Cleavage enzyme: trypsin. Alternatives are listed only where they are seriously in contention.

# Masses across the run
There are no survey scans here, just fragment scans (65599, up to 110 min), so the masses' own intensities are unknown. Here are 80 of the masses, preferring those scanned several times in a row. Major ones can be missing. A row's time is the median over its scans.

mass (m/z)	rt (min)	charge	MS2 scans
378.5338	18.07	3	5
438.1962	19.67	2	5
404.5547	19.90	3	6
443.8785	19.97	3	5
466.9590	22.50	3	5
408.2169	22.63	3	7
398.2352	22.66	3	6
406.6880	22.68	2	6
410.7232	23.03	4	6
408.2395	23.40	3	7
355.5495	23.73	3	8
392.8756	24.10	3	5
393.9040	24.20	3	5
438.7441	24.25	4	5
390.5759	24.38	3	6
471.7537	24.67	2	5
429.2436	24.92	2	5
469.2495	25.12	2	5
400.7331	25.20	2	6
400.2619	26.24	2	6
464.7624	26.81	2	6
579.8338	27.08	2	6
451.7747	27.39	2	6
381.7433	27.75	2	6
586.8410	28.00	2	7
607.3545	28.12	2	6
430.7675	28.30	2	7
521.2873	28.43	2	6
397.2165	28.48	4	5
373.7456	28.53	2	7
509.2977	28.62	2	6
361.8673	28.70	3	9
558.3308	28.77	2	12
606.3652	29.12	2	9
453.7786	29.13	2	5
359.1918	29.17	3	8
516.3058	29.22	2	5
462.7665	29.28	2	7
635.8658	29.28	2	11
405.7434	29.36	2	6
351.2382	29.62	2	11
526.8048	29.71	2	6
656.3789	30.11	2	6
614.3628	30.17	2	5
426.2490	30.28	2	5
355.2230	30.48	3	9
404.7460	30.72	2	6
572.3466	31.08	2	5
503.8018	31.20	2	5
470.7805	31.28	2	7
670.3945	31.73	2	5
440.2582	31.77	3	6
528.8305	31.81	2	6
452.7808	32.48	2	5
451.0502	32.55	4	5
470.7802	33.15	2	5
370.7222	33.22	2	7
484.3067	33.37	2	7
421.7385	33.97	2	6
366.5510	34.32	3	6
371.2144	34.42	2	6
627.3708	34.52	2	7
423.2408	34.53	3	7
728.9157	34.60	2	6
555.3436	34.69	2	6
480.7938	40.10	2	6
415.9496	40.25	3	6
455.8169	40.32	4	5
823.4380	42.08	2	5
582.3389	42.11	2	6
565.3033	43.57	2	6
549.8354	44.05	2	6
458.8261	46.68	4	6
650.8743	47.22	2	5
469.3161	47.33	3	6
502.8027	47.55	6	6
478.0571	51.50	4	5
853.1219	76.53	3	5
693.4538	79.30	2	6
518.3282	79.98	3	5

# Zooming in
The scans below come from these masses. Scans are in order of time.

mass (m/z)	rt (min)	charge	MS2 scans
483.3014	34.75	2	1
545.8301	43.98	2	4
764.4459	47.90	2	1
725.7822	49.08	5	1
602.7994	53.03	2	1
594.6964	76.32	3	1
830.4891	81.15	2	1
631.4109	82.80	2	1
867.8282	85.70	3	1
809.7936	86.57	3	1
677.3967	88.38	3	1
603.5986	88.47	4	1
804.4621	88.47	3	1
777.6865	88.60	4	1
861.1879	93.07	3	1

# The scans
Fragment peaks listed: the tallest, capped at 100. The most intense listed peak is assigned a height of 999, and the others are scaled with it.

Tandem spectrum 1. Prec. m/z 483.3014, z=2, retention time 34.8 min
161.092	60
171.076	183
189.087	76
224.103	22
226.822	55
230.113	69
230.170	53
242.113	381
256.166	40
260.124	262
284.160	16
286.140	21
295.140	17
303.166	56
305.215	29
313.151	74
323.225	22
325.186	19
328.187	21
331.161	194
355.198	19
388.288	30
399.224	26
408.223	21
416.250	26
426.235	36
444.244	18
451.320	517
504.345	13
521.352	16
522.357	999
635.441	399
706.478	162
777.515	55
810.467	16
Fragment assignments: {"a2": 161.092, "b2-H2O": 171.076, "b2": 189.087, "int. SAA": 230.113, "b3-H2O": 242.113, "int. AAL": 256.166, "b3": 260.124, "a4": 303.166, "tag ion": 305.215, "b4-H2O": 313.151, "b4": 331.161, "a5": 416.250, "b5-H2O": 426.235, "b5": 444.244, "y1": 451.320, "y2-H2O": 504.345, "y2": 522.357, "y3": 635.441, "y4": 706.478, "y5": 777.515}
Peptide matches:
1. TSAALAK[TMTpro]	good
2. TSAAIAK[TMTpro]	speculative
Leucine and isoleucine cannot be told apart here.

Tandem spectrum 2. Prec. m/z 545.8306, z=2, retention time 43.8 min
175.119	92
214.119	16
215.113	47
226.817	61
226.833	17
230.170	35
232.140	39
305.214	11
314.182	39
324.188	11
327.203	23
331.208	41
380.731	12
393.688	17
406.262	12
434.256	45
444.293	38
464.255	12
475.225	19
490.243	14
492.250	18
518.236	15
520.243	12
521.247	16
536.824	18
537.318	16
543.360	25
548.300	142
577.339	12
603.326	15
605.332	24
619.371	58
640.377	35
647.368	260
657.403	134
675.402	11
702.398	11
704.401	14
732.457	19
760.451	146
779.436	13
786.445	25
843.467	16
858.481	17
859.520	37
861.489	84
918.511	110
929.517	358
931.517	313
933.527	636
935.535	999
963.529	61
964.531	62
Fragment assignments: {"y1": 175.119, "y2-NH3": 215.113, "y2": 232.140, "tag ion": 305.214, "y3-NH3": 314.182, "int. NVI": 327.203, "y3": 331.208, "a1": 406.262, "b1": 434.256, "y4": 444.293, "precursor-H2O^2": 536.824, "precursor-NH3^2": 537.318, "y5": 543.360, "b2": 548.300, "a3": 619.371, "y6-NH3": 640.377, "b3": 647.368, "y6": 657.403, "a4": 732.457, "b4": 760.451, "b5": 859.520}
Peptide matches:
1. [TMTpro]-ENVIVGR	firm

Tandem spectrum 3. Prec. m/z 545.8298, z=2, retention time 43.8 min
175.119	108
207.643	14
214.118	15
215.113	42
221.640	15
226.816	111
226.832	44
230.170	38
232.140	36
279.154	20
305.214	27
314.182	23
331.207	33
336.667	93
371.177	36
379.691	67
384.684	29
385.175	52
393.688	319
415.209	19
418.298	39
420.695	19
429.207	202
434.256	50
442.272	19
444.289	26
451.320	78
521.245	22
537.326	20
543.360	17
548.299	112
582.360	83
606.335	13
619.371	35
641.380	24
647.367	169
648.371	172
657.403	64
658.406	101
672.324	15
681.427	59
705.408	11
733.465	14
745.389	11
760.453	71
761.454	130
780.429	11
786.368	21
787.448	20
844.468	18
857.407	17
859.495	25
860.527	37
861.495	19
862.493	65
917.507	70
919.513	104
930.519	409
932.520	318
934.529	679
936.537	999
Same precursor as scan 2 and at about the same time. Recurring here: scan 2's b3, b4, y1, y2, y3, y4, y5 and y6.
Fragment assignments: {"y1": 175.119, "y2-NH3": 215.113, "y2": 232.140, "tag ion": 305.214, "y3-NH3": 314.182, "y3": 331.207, "b1": 434.256, "y4": 444.289, "y5": 543.360, "b2": 548.299, "a3": 619.371, "b3": 647.367, "y6": 657.403, "b4": 760.453}
Peptide matches:
1. [TMTpro]-ENVIVGR	good
Probably mixed in: [TMTpro]-HDDNAVVMK[TMTpro] (3+, m/z 546.30): y1 451.320, y2 582.360, b3 672.324, y3 681.427, b4 786.368, b5 857.407

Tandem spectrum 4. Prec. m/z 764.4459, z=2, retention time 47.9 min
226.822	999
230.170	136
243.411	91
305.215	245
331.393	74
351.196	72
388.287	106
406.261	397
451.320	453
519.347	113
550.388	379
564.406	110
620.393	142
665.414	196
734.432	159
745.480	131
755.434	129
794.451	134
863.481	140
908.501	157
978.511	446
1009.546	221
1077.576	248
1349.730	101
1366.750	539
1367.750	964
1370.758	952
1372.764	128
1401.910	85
Fragment assignments: {"tag ion": 305.215, "b1": 406.261, "y1": 451.320, "b2": 519.347, "y2": 550.388, "b3": 620.393, "y3": 665.414, "b4": 734.432, "precursor-H2O^2": 755.434, "y4": 794.451, "b5": 863.481, "y5": 908.501, "b6": 978.511, "y6": 1009.546, "b7": 1077.576}
Peptide matches:
1. [TMTpro]-TITNEDVK[TMTpro]	firm

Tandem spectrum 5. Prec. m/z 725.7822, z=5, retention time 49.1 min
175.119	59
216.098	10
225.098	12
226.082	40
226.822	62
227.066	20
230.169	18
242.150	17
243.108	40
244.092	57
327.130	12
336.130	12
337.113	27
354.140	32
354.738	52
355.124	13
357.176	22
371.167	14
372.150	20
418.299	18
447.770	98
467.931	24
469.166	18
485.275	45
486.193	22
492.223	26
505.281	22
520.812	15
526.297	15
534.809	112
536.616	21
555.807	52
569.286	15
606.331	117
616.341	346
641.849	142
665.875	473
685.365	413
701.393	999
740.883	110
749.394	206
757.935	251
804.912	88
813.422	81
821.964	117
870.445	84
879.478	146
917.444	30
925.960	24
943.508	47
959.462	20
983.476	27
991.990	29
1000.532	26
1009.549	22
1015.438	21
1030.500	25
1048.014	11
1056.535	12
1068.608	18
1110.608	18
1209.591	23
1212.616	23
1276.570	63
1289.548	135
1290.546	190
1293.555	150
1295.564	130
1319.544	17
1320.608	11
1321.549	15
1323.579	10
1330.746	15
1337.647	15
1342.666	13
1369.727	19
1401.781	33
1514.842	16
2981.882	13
Fragment assignments: {"y1": 175.119, "int. QS": 216.098, "int. IQ": 242.150, "int. QN": 243.108, "int. QD": 244.092, "y3^2": 354.738, "int. IQD": 357.176, "int. QNQ": 371.167, "int. QDQ": 372.150, "b1": 418.299, "y5^2": 447.770, "b9^3": 467.931, "b5^2": 485.275, "int. QDQN": 486.193, "y6^2": 505.281, "b6-NH3^2": 526.297, "b6^2": 534.809, "y7^2": 555.807, "y8^2": 606.331, "b7^2": 616.341, "y9^2": 641.849, "b8^2": 665.875, "y10^2": 685.365, "b9^2": 701.393, "y11-NH3^2": 740.883, "y11^2": 749.394, "b10^2": 757.935, "y12-NH3^2": 804.912, "y12^2": 813.422, "b11^2": 821.964, "y13^2": 870.445, "b12^2": 879.478, "y14-NH3^2": 925.960, "b13^2": 943.508, "y15-NH3^2": 983.476, "y15^2": 991.990, "b14^2": 1000.532, "b6": 1068.608, "y7": 1110.608, "b8": 1330.746, "y10": 1369.727, "b9": 1401.781}
Peptide matches:
1. [TMTpro]-IHREEVYVAIQDQNQQSATTDADK[TMTpro]TR	firm

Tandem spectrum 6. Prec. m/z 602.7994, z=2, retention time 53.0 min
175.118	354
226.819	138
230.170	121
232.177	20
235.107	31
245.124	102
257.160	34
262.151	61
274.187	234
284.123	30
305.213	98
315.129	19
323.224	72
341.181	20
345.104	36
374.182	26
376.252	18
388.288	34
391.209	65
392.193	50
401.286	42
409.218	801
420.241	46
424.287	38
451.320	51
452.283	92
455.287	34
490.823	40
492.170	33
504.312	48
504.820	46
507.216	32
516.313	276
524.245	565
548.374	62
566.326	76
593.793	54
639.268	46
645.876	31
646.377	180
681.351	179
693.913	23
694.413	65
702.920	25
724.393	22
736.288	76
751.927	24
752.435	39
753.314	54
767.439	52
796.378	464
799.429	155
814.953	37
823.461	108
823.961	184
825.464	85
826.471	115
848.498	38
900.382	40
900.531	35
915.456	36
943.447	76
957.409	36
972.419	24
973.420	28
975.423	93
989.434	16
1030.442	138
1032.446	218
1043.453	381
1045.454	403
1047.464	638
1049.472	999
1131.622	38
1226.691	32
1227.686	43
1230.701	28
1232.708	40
Fragment assignments: {"y1": 175.118, "y2-NH3": 245.124, "y2": 262.151, "tag ion": 305.213, "int. NDD": 345.104, "y3-H2O": 391.209, "y3-NH3": 392.193, "y3": 409.218, "a1": 424.287, "b1": 452.283, "int. NDDF": 492.170, "y4-NH3": 507.216, "y4": 524.245, "b2": 566.326, "precursor-H2O^2": 593.793, "y5": 639.268, "b3": 681.351, "y6-NH3": 736.288, "y6": 753.314, "b4": 796.378, "a5": 915.456, "b5": 943.447}
Peptide matches:
1. [TMTpro]-FNDDFSR	firm

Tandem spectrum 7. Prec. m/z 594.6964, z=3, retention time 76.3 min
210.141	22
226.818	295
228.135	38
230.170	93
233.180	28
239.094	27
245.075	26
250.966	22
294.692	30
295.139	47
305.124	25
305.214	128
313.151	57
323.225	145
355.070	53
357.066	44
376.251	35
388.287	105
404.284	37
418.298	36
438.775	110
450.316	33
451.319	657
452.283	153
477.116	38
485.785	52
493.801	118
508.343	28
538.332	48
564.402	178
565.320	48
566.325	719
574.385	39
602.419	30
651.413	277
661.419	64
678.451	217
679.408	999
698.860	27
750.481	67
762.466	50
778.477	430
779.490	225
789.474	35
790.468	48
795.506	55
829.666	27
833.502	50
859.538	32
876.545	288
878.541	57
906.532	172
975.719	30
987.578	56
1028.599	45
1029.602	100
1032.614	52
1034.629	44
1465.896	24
Fragment assignments: {"int. NL": 228.135, "int. PTN-H2O": 295.139, "tag ion": 305.214, "int. PTN": 313.151, "y5^2": 438.775, "y1": 451.319, "b1": 452.283, "y6-H2O^2": 493.801, "a2": 538.332, "y2": 564.402, "b2": 566.325, "a3": 651.413, "y3-NH3": 661.419, "y3": 678.451, "b3": 679.408, "a4": 750.481, "y4-NH3": 762.466, "b4": 778.477, "y4": 779.490, "y5": 876.545, "a5": 878.541, "b5": 906.532, "y6-NH3": 987.578}
Peptide matches:
1. [TMTpro]-FNLVQPTNLK[TMTpro]	firm

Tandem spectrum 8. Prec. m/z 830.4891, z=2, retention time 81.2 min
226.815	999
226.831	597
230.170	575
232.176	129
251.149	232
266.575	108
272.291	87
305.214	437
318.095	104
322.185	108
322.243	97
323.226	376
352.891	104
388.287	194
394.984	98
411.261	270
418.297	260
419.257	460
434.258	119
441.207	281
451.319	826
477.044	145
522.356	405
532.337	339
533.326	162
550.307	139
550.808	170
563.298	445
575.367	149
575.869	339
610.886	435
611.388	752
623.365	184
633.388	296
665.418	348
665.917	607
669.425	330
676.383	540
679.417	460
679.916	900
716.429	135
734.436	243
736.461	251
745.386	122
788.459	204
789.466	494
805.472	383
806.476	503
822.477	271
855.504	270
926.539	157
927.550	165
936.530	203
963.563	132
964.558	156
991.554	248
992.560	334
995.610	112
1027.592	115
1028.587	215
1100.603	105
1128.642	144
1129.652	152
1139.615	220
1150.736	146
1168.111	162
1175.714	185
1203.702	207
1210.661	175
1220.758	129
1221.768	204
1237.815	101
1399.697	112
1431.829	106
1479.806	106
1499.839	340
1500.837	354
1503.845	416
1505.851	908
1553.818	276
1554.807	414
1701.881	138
Fragment assignments: {"tag ion": 305.214, "b1": 419.257, "y1": 451.319, "y2": 522.356, "b2": 532.337, "b3": 633.388, "y3": 669.425, "b4-H2O": 716.429, "b4": 734.436, "b5": 805.472, "y4": 855.504, "y5": 926.539, "a6": 963.563, "a6+i": 964.558, "b6": 991.554, "y6": 1027.592, "y7": 1128.642, "y7+i": 1129.652}
Peptide matches:
1. [TMTpro]-NLTTAWFAK[TMTpro]	firm

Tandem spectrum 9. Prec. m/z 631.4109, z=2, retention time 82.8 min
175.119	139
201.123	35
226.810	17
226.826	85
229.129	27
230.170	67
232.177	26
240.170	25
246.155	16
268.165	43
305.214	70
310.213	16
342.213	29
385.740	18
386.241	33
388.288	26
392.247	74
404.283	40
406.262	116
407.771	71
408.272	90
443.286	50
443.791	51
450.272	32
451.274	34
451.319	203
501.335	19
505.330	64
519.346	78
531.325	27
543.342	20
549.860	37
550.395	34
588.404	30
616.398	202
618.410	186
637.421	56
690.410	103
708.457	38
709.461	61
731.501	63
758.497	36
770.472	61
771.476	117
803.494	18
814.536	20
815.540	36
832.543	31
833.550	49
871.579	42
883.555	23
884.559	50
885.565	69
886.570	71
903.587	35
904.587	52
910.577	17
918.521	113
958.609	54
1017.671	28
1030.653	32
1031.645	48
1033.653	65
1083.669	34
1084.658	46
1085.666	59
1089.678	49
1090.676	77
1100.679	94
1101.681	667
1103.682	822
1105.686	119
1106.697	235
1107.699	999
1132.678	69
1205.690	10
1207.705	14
Fragment assignments: {"y1": 175.119, "y2-NH3": 229.129, "y2": 246.155, "tag ion": 305.214, "y3-NH3": 342.213, "b1": 392.247, "b2": 505.330, "y5": 531.325, "b3": 618.410, "b4": 731.501, "b5-H2O": 814.536, "b5": 832.543, "b6-H2O": 885.565, "b6-H2O+i": 886.570, "b6": 903.587}
Peptide matches:
1. [TMTpro]-SILLTALAR	good
Probably mixed in: [TMTpro]-TPLPGLVTVASVK[TMTpro] (3+, m/z 630.74): y1 451.319, b3 616.398, y3 637.421, y4 708.457, b5 770.472, b6 883.555, b8 1083.669

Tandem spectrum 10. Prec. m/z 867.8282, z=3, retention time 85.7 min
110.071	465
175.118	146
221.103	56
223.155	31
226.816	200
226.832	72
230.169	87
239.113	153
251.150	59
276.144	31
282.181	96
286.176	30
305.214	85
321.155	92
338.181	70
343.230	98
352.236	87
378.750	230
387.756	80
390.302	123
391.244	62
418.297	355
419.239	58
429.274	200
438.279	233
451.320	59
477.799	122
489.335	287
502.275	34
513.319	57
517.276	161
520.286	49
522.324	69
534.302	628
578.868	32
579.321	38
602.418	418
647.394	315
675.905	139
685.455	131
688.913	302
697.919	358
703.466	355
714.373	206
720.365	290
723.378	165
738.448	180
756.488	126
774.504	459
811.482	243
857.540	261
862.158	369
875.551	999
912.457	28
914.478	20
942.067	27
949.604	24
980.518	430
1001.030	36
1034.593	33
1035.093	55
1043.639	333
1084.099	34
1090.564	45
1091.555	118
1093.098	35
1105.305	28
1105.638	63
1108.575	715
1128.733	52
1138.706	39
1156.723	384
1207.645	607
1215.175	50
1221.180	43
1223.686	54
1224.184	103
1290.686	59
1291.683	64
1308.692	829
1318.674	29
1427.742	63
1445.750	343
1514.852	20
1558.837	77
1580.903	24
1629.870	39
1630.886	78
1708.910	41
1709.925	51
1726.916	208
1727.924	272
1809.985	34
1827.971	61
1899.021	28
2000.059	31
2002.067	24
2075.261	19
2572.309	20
Fragment assignments: {"imm. H": 110.071, "y1": 175.118, "int. HT-H2O": 221.103, "int. LH-CO": 223.155, "int. HT": 239.113, "int. LH": 251.150, "int. PAL": 282.181, "int. ALT": 286.176, "tag ion": 305.214, "y2-NH3": 321.155, "y2": 338.181, "a1": 390.302, "b1": 418.297, "y3-H2O": 419.239, "b2": 489.335, "y4-NH3": 517.276, "int. PALHT": 520.286, "y4": 534.302, "b3": 602.418, "b10^2": 647.394, "b4-H2O": 685.455, "b11-H2O^2": 688.913, "b11^2": 697.919, "b4": 703.466, "y12-H2O^2": 714.373, "y6": 720.365, "y12^2": 723.378, "b12-H2O^2": 738.448, "b5-H2O": 756.488, "b5": 774.504, "b13^2": 811.482, "b6-H2O": 857.540, "precursor-NH3^3": 862.158, "b6": 875.551, "y8": 980.518, "b17^2": 1034.593, "b17^2+i": 1035.093, "b8": 1043.639, "y9-H2O": 1090.564, "y9-NH3": 1091.555, "y9": 1108.575, "a9": 1128.733, "b9-H2O": 1138.706, "b9": 1156.723, "y10": 1207.645, "y11-H2O": 1290.686, "y11-H2O+i": 1291.683, "y11": 1308.692, "y12-H2O": 1427.742, "y12": 1445.750, "y13": 1558.837, "y14": 1629.870, "y15-H2O": 1708.910, "y15-H2O+i": 1709.925, "y15": 1726.916, "y15+i": 1727.924, "y16": 1827.971, "y17": 1899.021, "y18": 2000.059}
Peptide matches:
1. [TMTpro]-IALTATPALHTVQIFGEPVYR	firm

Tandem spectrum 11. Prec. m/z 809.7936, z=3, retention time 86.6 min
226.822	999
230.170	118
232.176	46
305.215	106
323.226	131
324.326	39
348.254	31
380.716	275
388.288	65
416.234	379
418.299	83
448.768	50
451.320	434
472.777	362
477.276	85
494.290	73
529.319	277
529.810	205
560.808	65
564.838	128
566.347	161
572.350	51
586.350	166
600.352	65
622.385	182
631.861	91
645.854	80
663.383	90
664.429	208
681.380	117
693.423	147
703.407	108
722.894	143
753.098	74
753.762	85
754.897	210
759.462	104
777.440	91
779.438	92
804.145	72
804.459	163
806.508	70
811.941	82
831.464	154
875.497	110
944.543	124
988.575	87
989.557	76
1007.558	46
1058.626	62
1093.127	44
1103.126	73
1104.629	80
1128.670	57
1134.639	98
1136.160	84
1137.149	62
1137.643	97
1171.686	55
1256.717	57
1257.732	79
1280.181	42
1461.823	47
Fragment assignments: {"tag ion": 305.215, "y1": 451.320, "b6-H2O^2": 494.290, "b7^2": 560.808, "y3": 622.385, "b10^2": 681.380, "y4": 693.423, "b11^2": 754.897, "y5": 806.508}
Peptide matches:
1. [TMTpro]-NYRPVADAVAM[Oxidation]LLAGNK[TMTpro]	firm
Probably mixed in: [TMTpro]-AGAANAALLAAQILATHDK[TMTpro] (3+, m/z 810.14): y2 566.347, y3 703.407, y4 804.459, b7 831.464, y5 875.497, y6 988.575, b10 1128.670

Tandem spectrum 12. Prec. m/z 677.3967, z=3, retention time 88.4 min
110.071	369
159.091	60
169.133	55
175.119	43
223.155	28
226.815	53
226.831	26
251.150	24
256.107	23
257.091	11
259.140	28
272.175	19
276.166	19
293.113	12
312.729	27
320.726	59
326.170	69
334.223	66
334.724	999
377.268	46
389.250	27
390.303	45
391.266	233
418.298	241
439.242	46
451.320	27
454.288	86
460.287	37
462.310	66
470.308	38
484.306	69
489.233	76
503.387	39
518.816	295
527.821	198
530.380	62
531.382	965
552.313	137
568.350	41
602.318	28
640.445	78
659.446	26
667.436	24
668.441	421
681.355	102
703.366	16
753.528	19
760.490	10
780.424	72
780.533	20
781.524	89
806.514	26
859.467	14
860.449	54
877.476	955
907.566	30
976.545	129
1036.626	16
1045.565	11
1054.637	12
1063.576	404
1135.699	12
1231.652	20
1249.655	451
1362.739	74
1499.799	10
Fragment assignments: {"imm. H": 110.071, "imm. W": 159.091, "y1": 175.119, "int. IH-CO": 223.155, "int. IH": 251.150, "y2-NH3": 259.140, "y2": 276.166, "int. EY": 293.113, "int. PVE": 326.170, "b3^2": 334.724, "y3": 389.250, "a1": 390.303, "b4^2": 391.266, "b1": 418.298, "y7^2": 439.242, "b5^2": 484.306, "int. PVEY": 489.233, "a2": 503.387, "b6-H2O^2": 518.816, "b6^2": 527.821, "b2": 531.382, "y4": 552.313, "b7-H2O^2": 568.350, "int. PVEYL": 602.318, "a3": 640.445, "b3": 668.441, "y5": 681.355, "int. PVEYLT": 703.366, "a4": 753.528, "y6": 780.424, "b4": 781.524, "y7-H2O": 859.467, "y7-NH3": 860.449, "y7": 877.476, "y8": 976.545, "b6-H2O": 1036.626, "y9-H2O": 1045.565, "b6": 1054.637, "y9": 1063.576, "b7-H2O": 1135.699, "y10-H2O": 1231.652, "y10": 1249.655, "y11": 1362.739, "y12": 1499.799}
Peptide matches:
1. [TMTpro]-LIHIWSVPVEYLTR	firm

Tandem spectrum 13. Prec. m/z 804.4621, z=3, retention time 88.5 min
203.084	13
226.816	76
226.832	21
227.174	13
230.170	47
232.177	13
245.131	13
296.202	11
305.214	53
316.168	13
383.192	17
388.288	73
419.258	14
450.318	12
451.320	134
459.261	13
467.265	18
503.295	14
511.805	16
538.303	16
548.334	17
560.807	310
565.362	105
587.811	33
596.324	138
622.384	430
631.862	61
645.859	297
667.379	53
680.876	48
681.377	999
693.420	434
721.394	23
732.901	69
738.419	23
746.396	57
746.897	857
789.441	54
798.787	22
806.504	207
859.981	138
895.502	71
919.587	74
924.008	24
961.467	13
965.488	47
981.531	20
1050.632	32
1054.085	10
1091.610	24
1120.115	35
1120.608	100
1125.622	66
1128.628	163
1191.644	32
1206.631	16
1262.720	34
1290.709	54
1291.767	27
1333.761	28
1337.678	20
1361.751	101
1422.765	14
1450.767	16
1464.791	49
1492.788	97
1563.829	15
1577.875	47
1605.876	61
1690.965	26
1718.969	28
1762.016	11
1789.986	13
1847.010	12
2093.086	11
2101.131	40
Compared with scan 11, this peptide measures about 15.99 Da lighter. Recurring here: scan 11's b7^2, b10^2, y1, y3, y4 and y5. Moved by the same mass, divided by the ion's charge: scan 11's b11^2 to 746.897.
Fragment assignments: {"int. AM": 203.084, "int. LL": 227.174, "int. ML": 245.131, "tag ion": 305.214, "int. AML": 316.168, "int. PVAD": 383.192, "b1": 419.258, "y1": 451.320, "b5-NH3^2": 459.261, "b6^2": 503.295, "y2-NH3": 548.334, "b7^2": 560.807, "y2": 565.362, "b8-NH3^2": 587.811, "b8^2": 596.324, "y3": 622.384, "b9^2": 645.859, "b10^2": 681.377, "y4": 693.420, "b3-NH3": 721.394, "b3": 738.419, "b11^2": 746.897, "precursor-NH3^3": 798.787, "y5": 806.504, "b13^2": 859.981, "b14^2": 895.502, "y6": 919.587, "b15^2": 924.008, "y7": 1050.632, "b7": 1120.608, "b8": 1191.644, "a9": 1262.720, "b9": 1290.709, "y10": 1291.767, "a10": 1333.761, "b10": 1361.751, "a11": 1464.791, "b11": 1492.788, "a12": 1577.875, "b12": 1605.876, "a13": 1690.965, "b13": 1718.969, "b14": 1789.986, "b15": 1847.010}
Peptide matches:
1. [TMTpro]-NYRPVADAVAMLLAGNK[TMTpro]	firm

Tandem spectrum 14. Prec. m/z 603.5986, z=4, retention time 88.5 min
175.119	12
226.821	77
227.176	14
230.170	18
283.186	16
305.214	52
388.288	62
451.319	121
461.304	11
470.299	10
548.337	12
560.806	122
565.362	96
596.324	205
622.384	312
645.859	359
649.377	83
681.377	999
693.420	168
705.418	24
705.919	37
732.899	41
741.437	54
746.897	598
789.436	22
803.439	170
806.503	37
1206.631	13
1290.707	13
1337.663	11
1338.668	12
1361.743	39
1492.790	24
Same neutral mass as scan 13, at another charge and at about the same time. Recurring here: that scan's b10^2, b11, b11^2, y1, y2, y3, y4 and y5.
Fragment assignments: {"int. LL": 227.176, "y2^2": 283.186, "tag ion": 305.214, "y1": 451.319, "y2-NH3": 548.337, "b7^2": 560.806, "y2": 565.362, "b8^2": 596.324, "y3": 622.384, "b9^2": 645.859, "b10^2": 681.377, "y4": 693.420, "b11^2": 746.897, "b12^2": 803.439, "y5": 806.503, "b9": 1290.707, "b10": 1361.743, "b11": 1492.790}
Peptide matches:
1. [TMTpro]-NYRPVADAVAMLLAGNK[TMTpro]	firm

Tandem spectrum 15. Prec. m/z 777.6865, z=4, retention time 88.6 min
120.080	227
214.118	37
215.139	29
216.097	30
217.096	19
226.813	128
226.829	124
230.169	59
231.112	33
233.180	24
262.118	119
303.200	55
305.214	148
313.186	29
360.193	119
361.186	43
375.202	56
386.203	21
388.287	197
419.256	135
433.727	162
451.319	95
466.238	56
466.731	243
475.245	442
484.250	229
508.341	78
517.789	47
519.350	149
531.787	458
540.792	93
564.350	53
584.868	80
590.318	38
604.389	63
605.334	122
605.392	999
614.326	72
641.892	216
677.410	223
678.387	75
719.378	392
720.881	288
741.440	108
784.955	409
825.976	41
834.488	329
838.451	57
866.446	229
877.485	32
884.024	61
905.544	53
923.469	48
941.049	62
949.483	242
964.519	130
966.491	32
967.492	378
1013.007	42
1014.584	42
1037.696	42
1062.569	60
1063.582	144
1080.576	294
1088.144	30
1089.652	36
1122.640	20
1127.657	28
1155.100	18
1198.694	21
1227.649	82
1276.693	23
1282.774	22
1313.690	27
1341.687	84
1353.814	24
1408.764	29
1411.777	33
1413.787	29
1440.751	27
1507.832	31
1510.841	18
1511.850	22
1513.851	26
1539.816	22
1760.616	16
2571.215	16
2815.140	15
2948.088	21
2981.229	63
Fragment assignments: {"imm. F": 120.080, "int. NV": 214.118, "int. TL": 215.139, "int. SQ": 216.097, "int. NF": 262.118, "y3^2": 303.200, "tag ion": 305.214, "int. NVV": 313.186, "int. FNV": 361.186, "int. LFN": 375.202, "int. VSQA": 386.203, "b1": 419.256, "y1": 451.319, "y2": 508.341, "y4^2": 519.350, "int. MK[TMTpro]": 564.350, "y5^2": 584.868, "b2": 605.334, "y3": 605.392, "y6^2": 641.892, "y7^2": 677.410, "int. NMK[TMTpro]": 678.387, "b3": 719.378, "y8^2": 741.440, "y9^2": 784.955, "y10-NH3^2": 825.976, "y10^2": 834.488, "a4": 838.451, "b4": 866.446, "y11^2": 884.024, "y12^2": 941.049, "b5-H2O": 949.483, "b5": 967.492, "y13^2": 1014.584, "y4": 1037.696, "b6-H2O": 1062.569, "b6": 1080.576, "b7": 1227.649, "y6": 1282.774, "a8": 1313.690, "b8": 1341.687, "y7": 1353.814, "b9": 1440.751, "b10": 1539.816}
Peptide matches:
1. [TMTpro]-NWNFTLFNVVSQANMK[TMTpro]PGK[TMTpro]	firm

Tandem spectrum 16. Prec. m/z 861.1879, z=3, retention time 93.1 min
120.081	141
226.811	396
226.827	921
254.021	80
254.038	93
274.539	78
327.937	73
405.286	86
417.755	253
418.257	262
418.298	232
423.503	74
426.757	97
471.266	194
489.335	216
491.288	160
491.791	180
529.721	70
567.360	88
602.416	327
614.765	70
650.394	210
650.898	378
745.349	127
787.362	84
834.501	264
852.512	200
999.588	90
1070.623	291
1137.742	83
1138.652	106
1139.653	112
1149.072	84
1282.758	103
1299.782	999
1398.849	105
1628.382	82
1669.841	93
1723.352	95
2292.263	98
Fragment assignments: {"imm. F": 120.081, "b1": 418.298, "y4": 471.266, "b2": 489.335, "b3": 602.416, "y8^2": 650.394, "b5-H2O": 834.501, "b5": 852.512, "b6": 999.588, "b7": 1070.623, "b9": 1282.758, "y8": 1299.782, "y9": 1398.849}
Peptide matches:
1. [TMTpro]-IALYSFALVPWIK[TMTpro]PAQR	firm

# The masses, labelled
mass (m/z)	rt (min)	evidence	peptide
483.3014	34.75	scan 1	TSAALAK[TMTpro]
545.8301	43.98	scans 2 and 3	[TMTpro]-ENVIVGR
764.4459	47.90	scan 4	[TMTpro]-TITNEDVK[TMTpro]
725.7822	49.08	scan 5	[TMTpro]-IHREEVYVAIQDQNQQSATTDADK[TMTpro]TR
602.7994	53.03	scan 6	[TMTpro]-FNDDFSR
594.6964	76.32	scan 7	[TMTpro]-FNLVQPTNLK[TMTpro]
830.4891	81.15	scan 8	[TMTpro]-NLTTAWFAK[TMTpro]
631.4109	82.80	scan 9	[TMTpro]-SILLTALAR
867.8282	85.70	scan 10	[TMTpro]-IALTATPALHTVQIFGEPVYR
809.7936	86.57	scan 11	[TMTpro]-NYRPVADAVAM[Oxidation]LLAGNK[TMTpro]
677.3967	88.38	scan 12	[TMTpro]-LIHIWSVPVEYLTR
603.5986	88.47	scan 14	[TMTpro]-NYRPVADAVAMLLAGNK[TMTpro]
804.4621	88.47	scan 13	[TMTpro]-NYRPVADAVAMLLAGNK[TMTpro]
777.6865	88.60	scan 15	[TMTpro]-NWNFTLFNVVSQANMK[TMTpro]PGK[TMTpro]
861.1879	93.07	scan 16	[TMTpro]-IALYSFALVPWIK[TMTpro]PAQR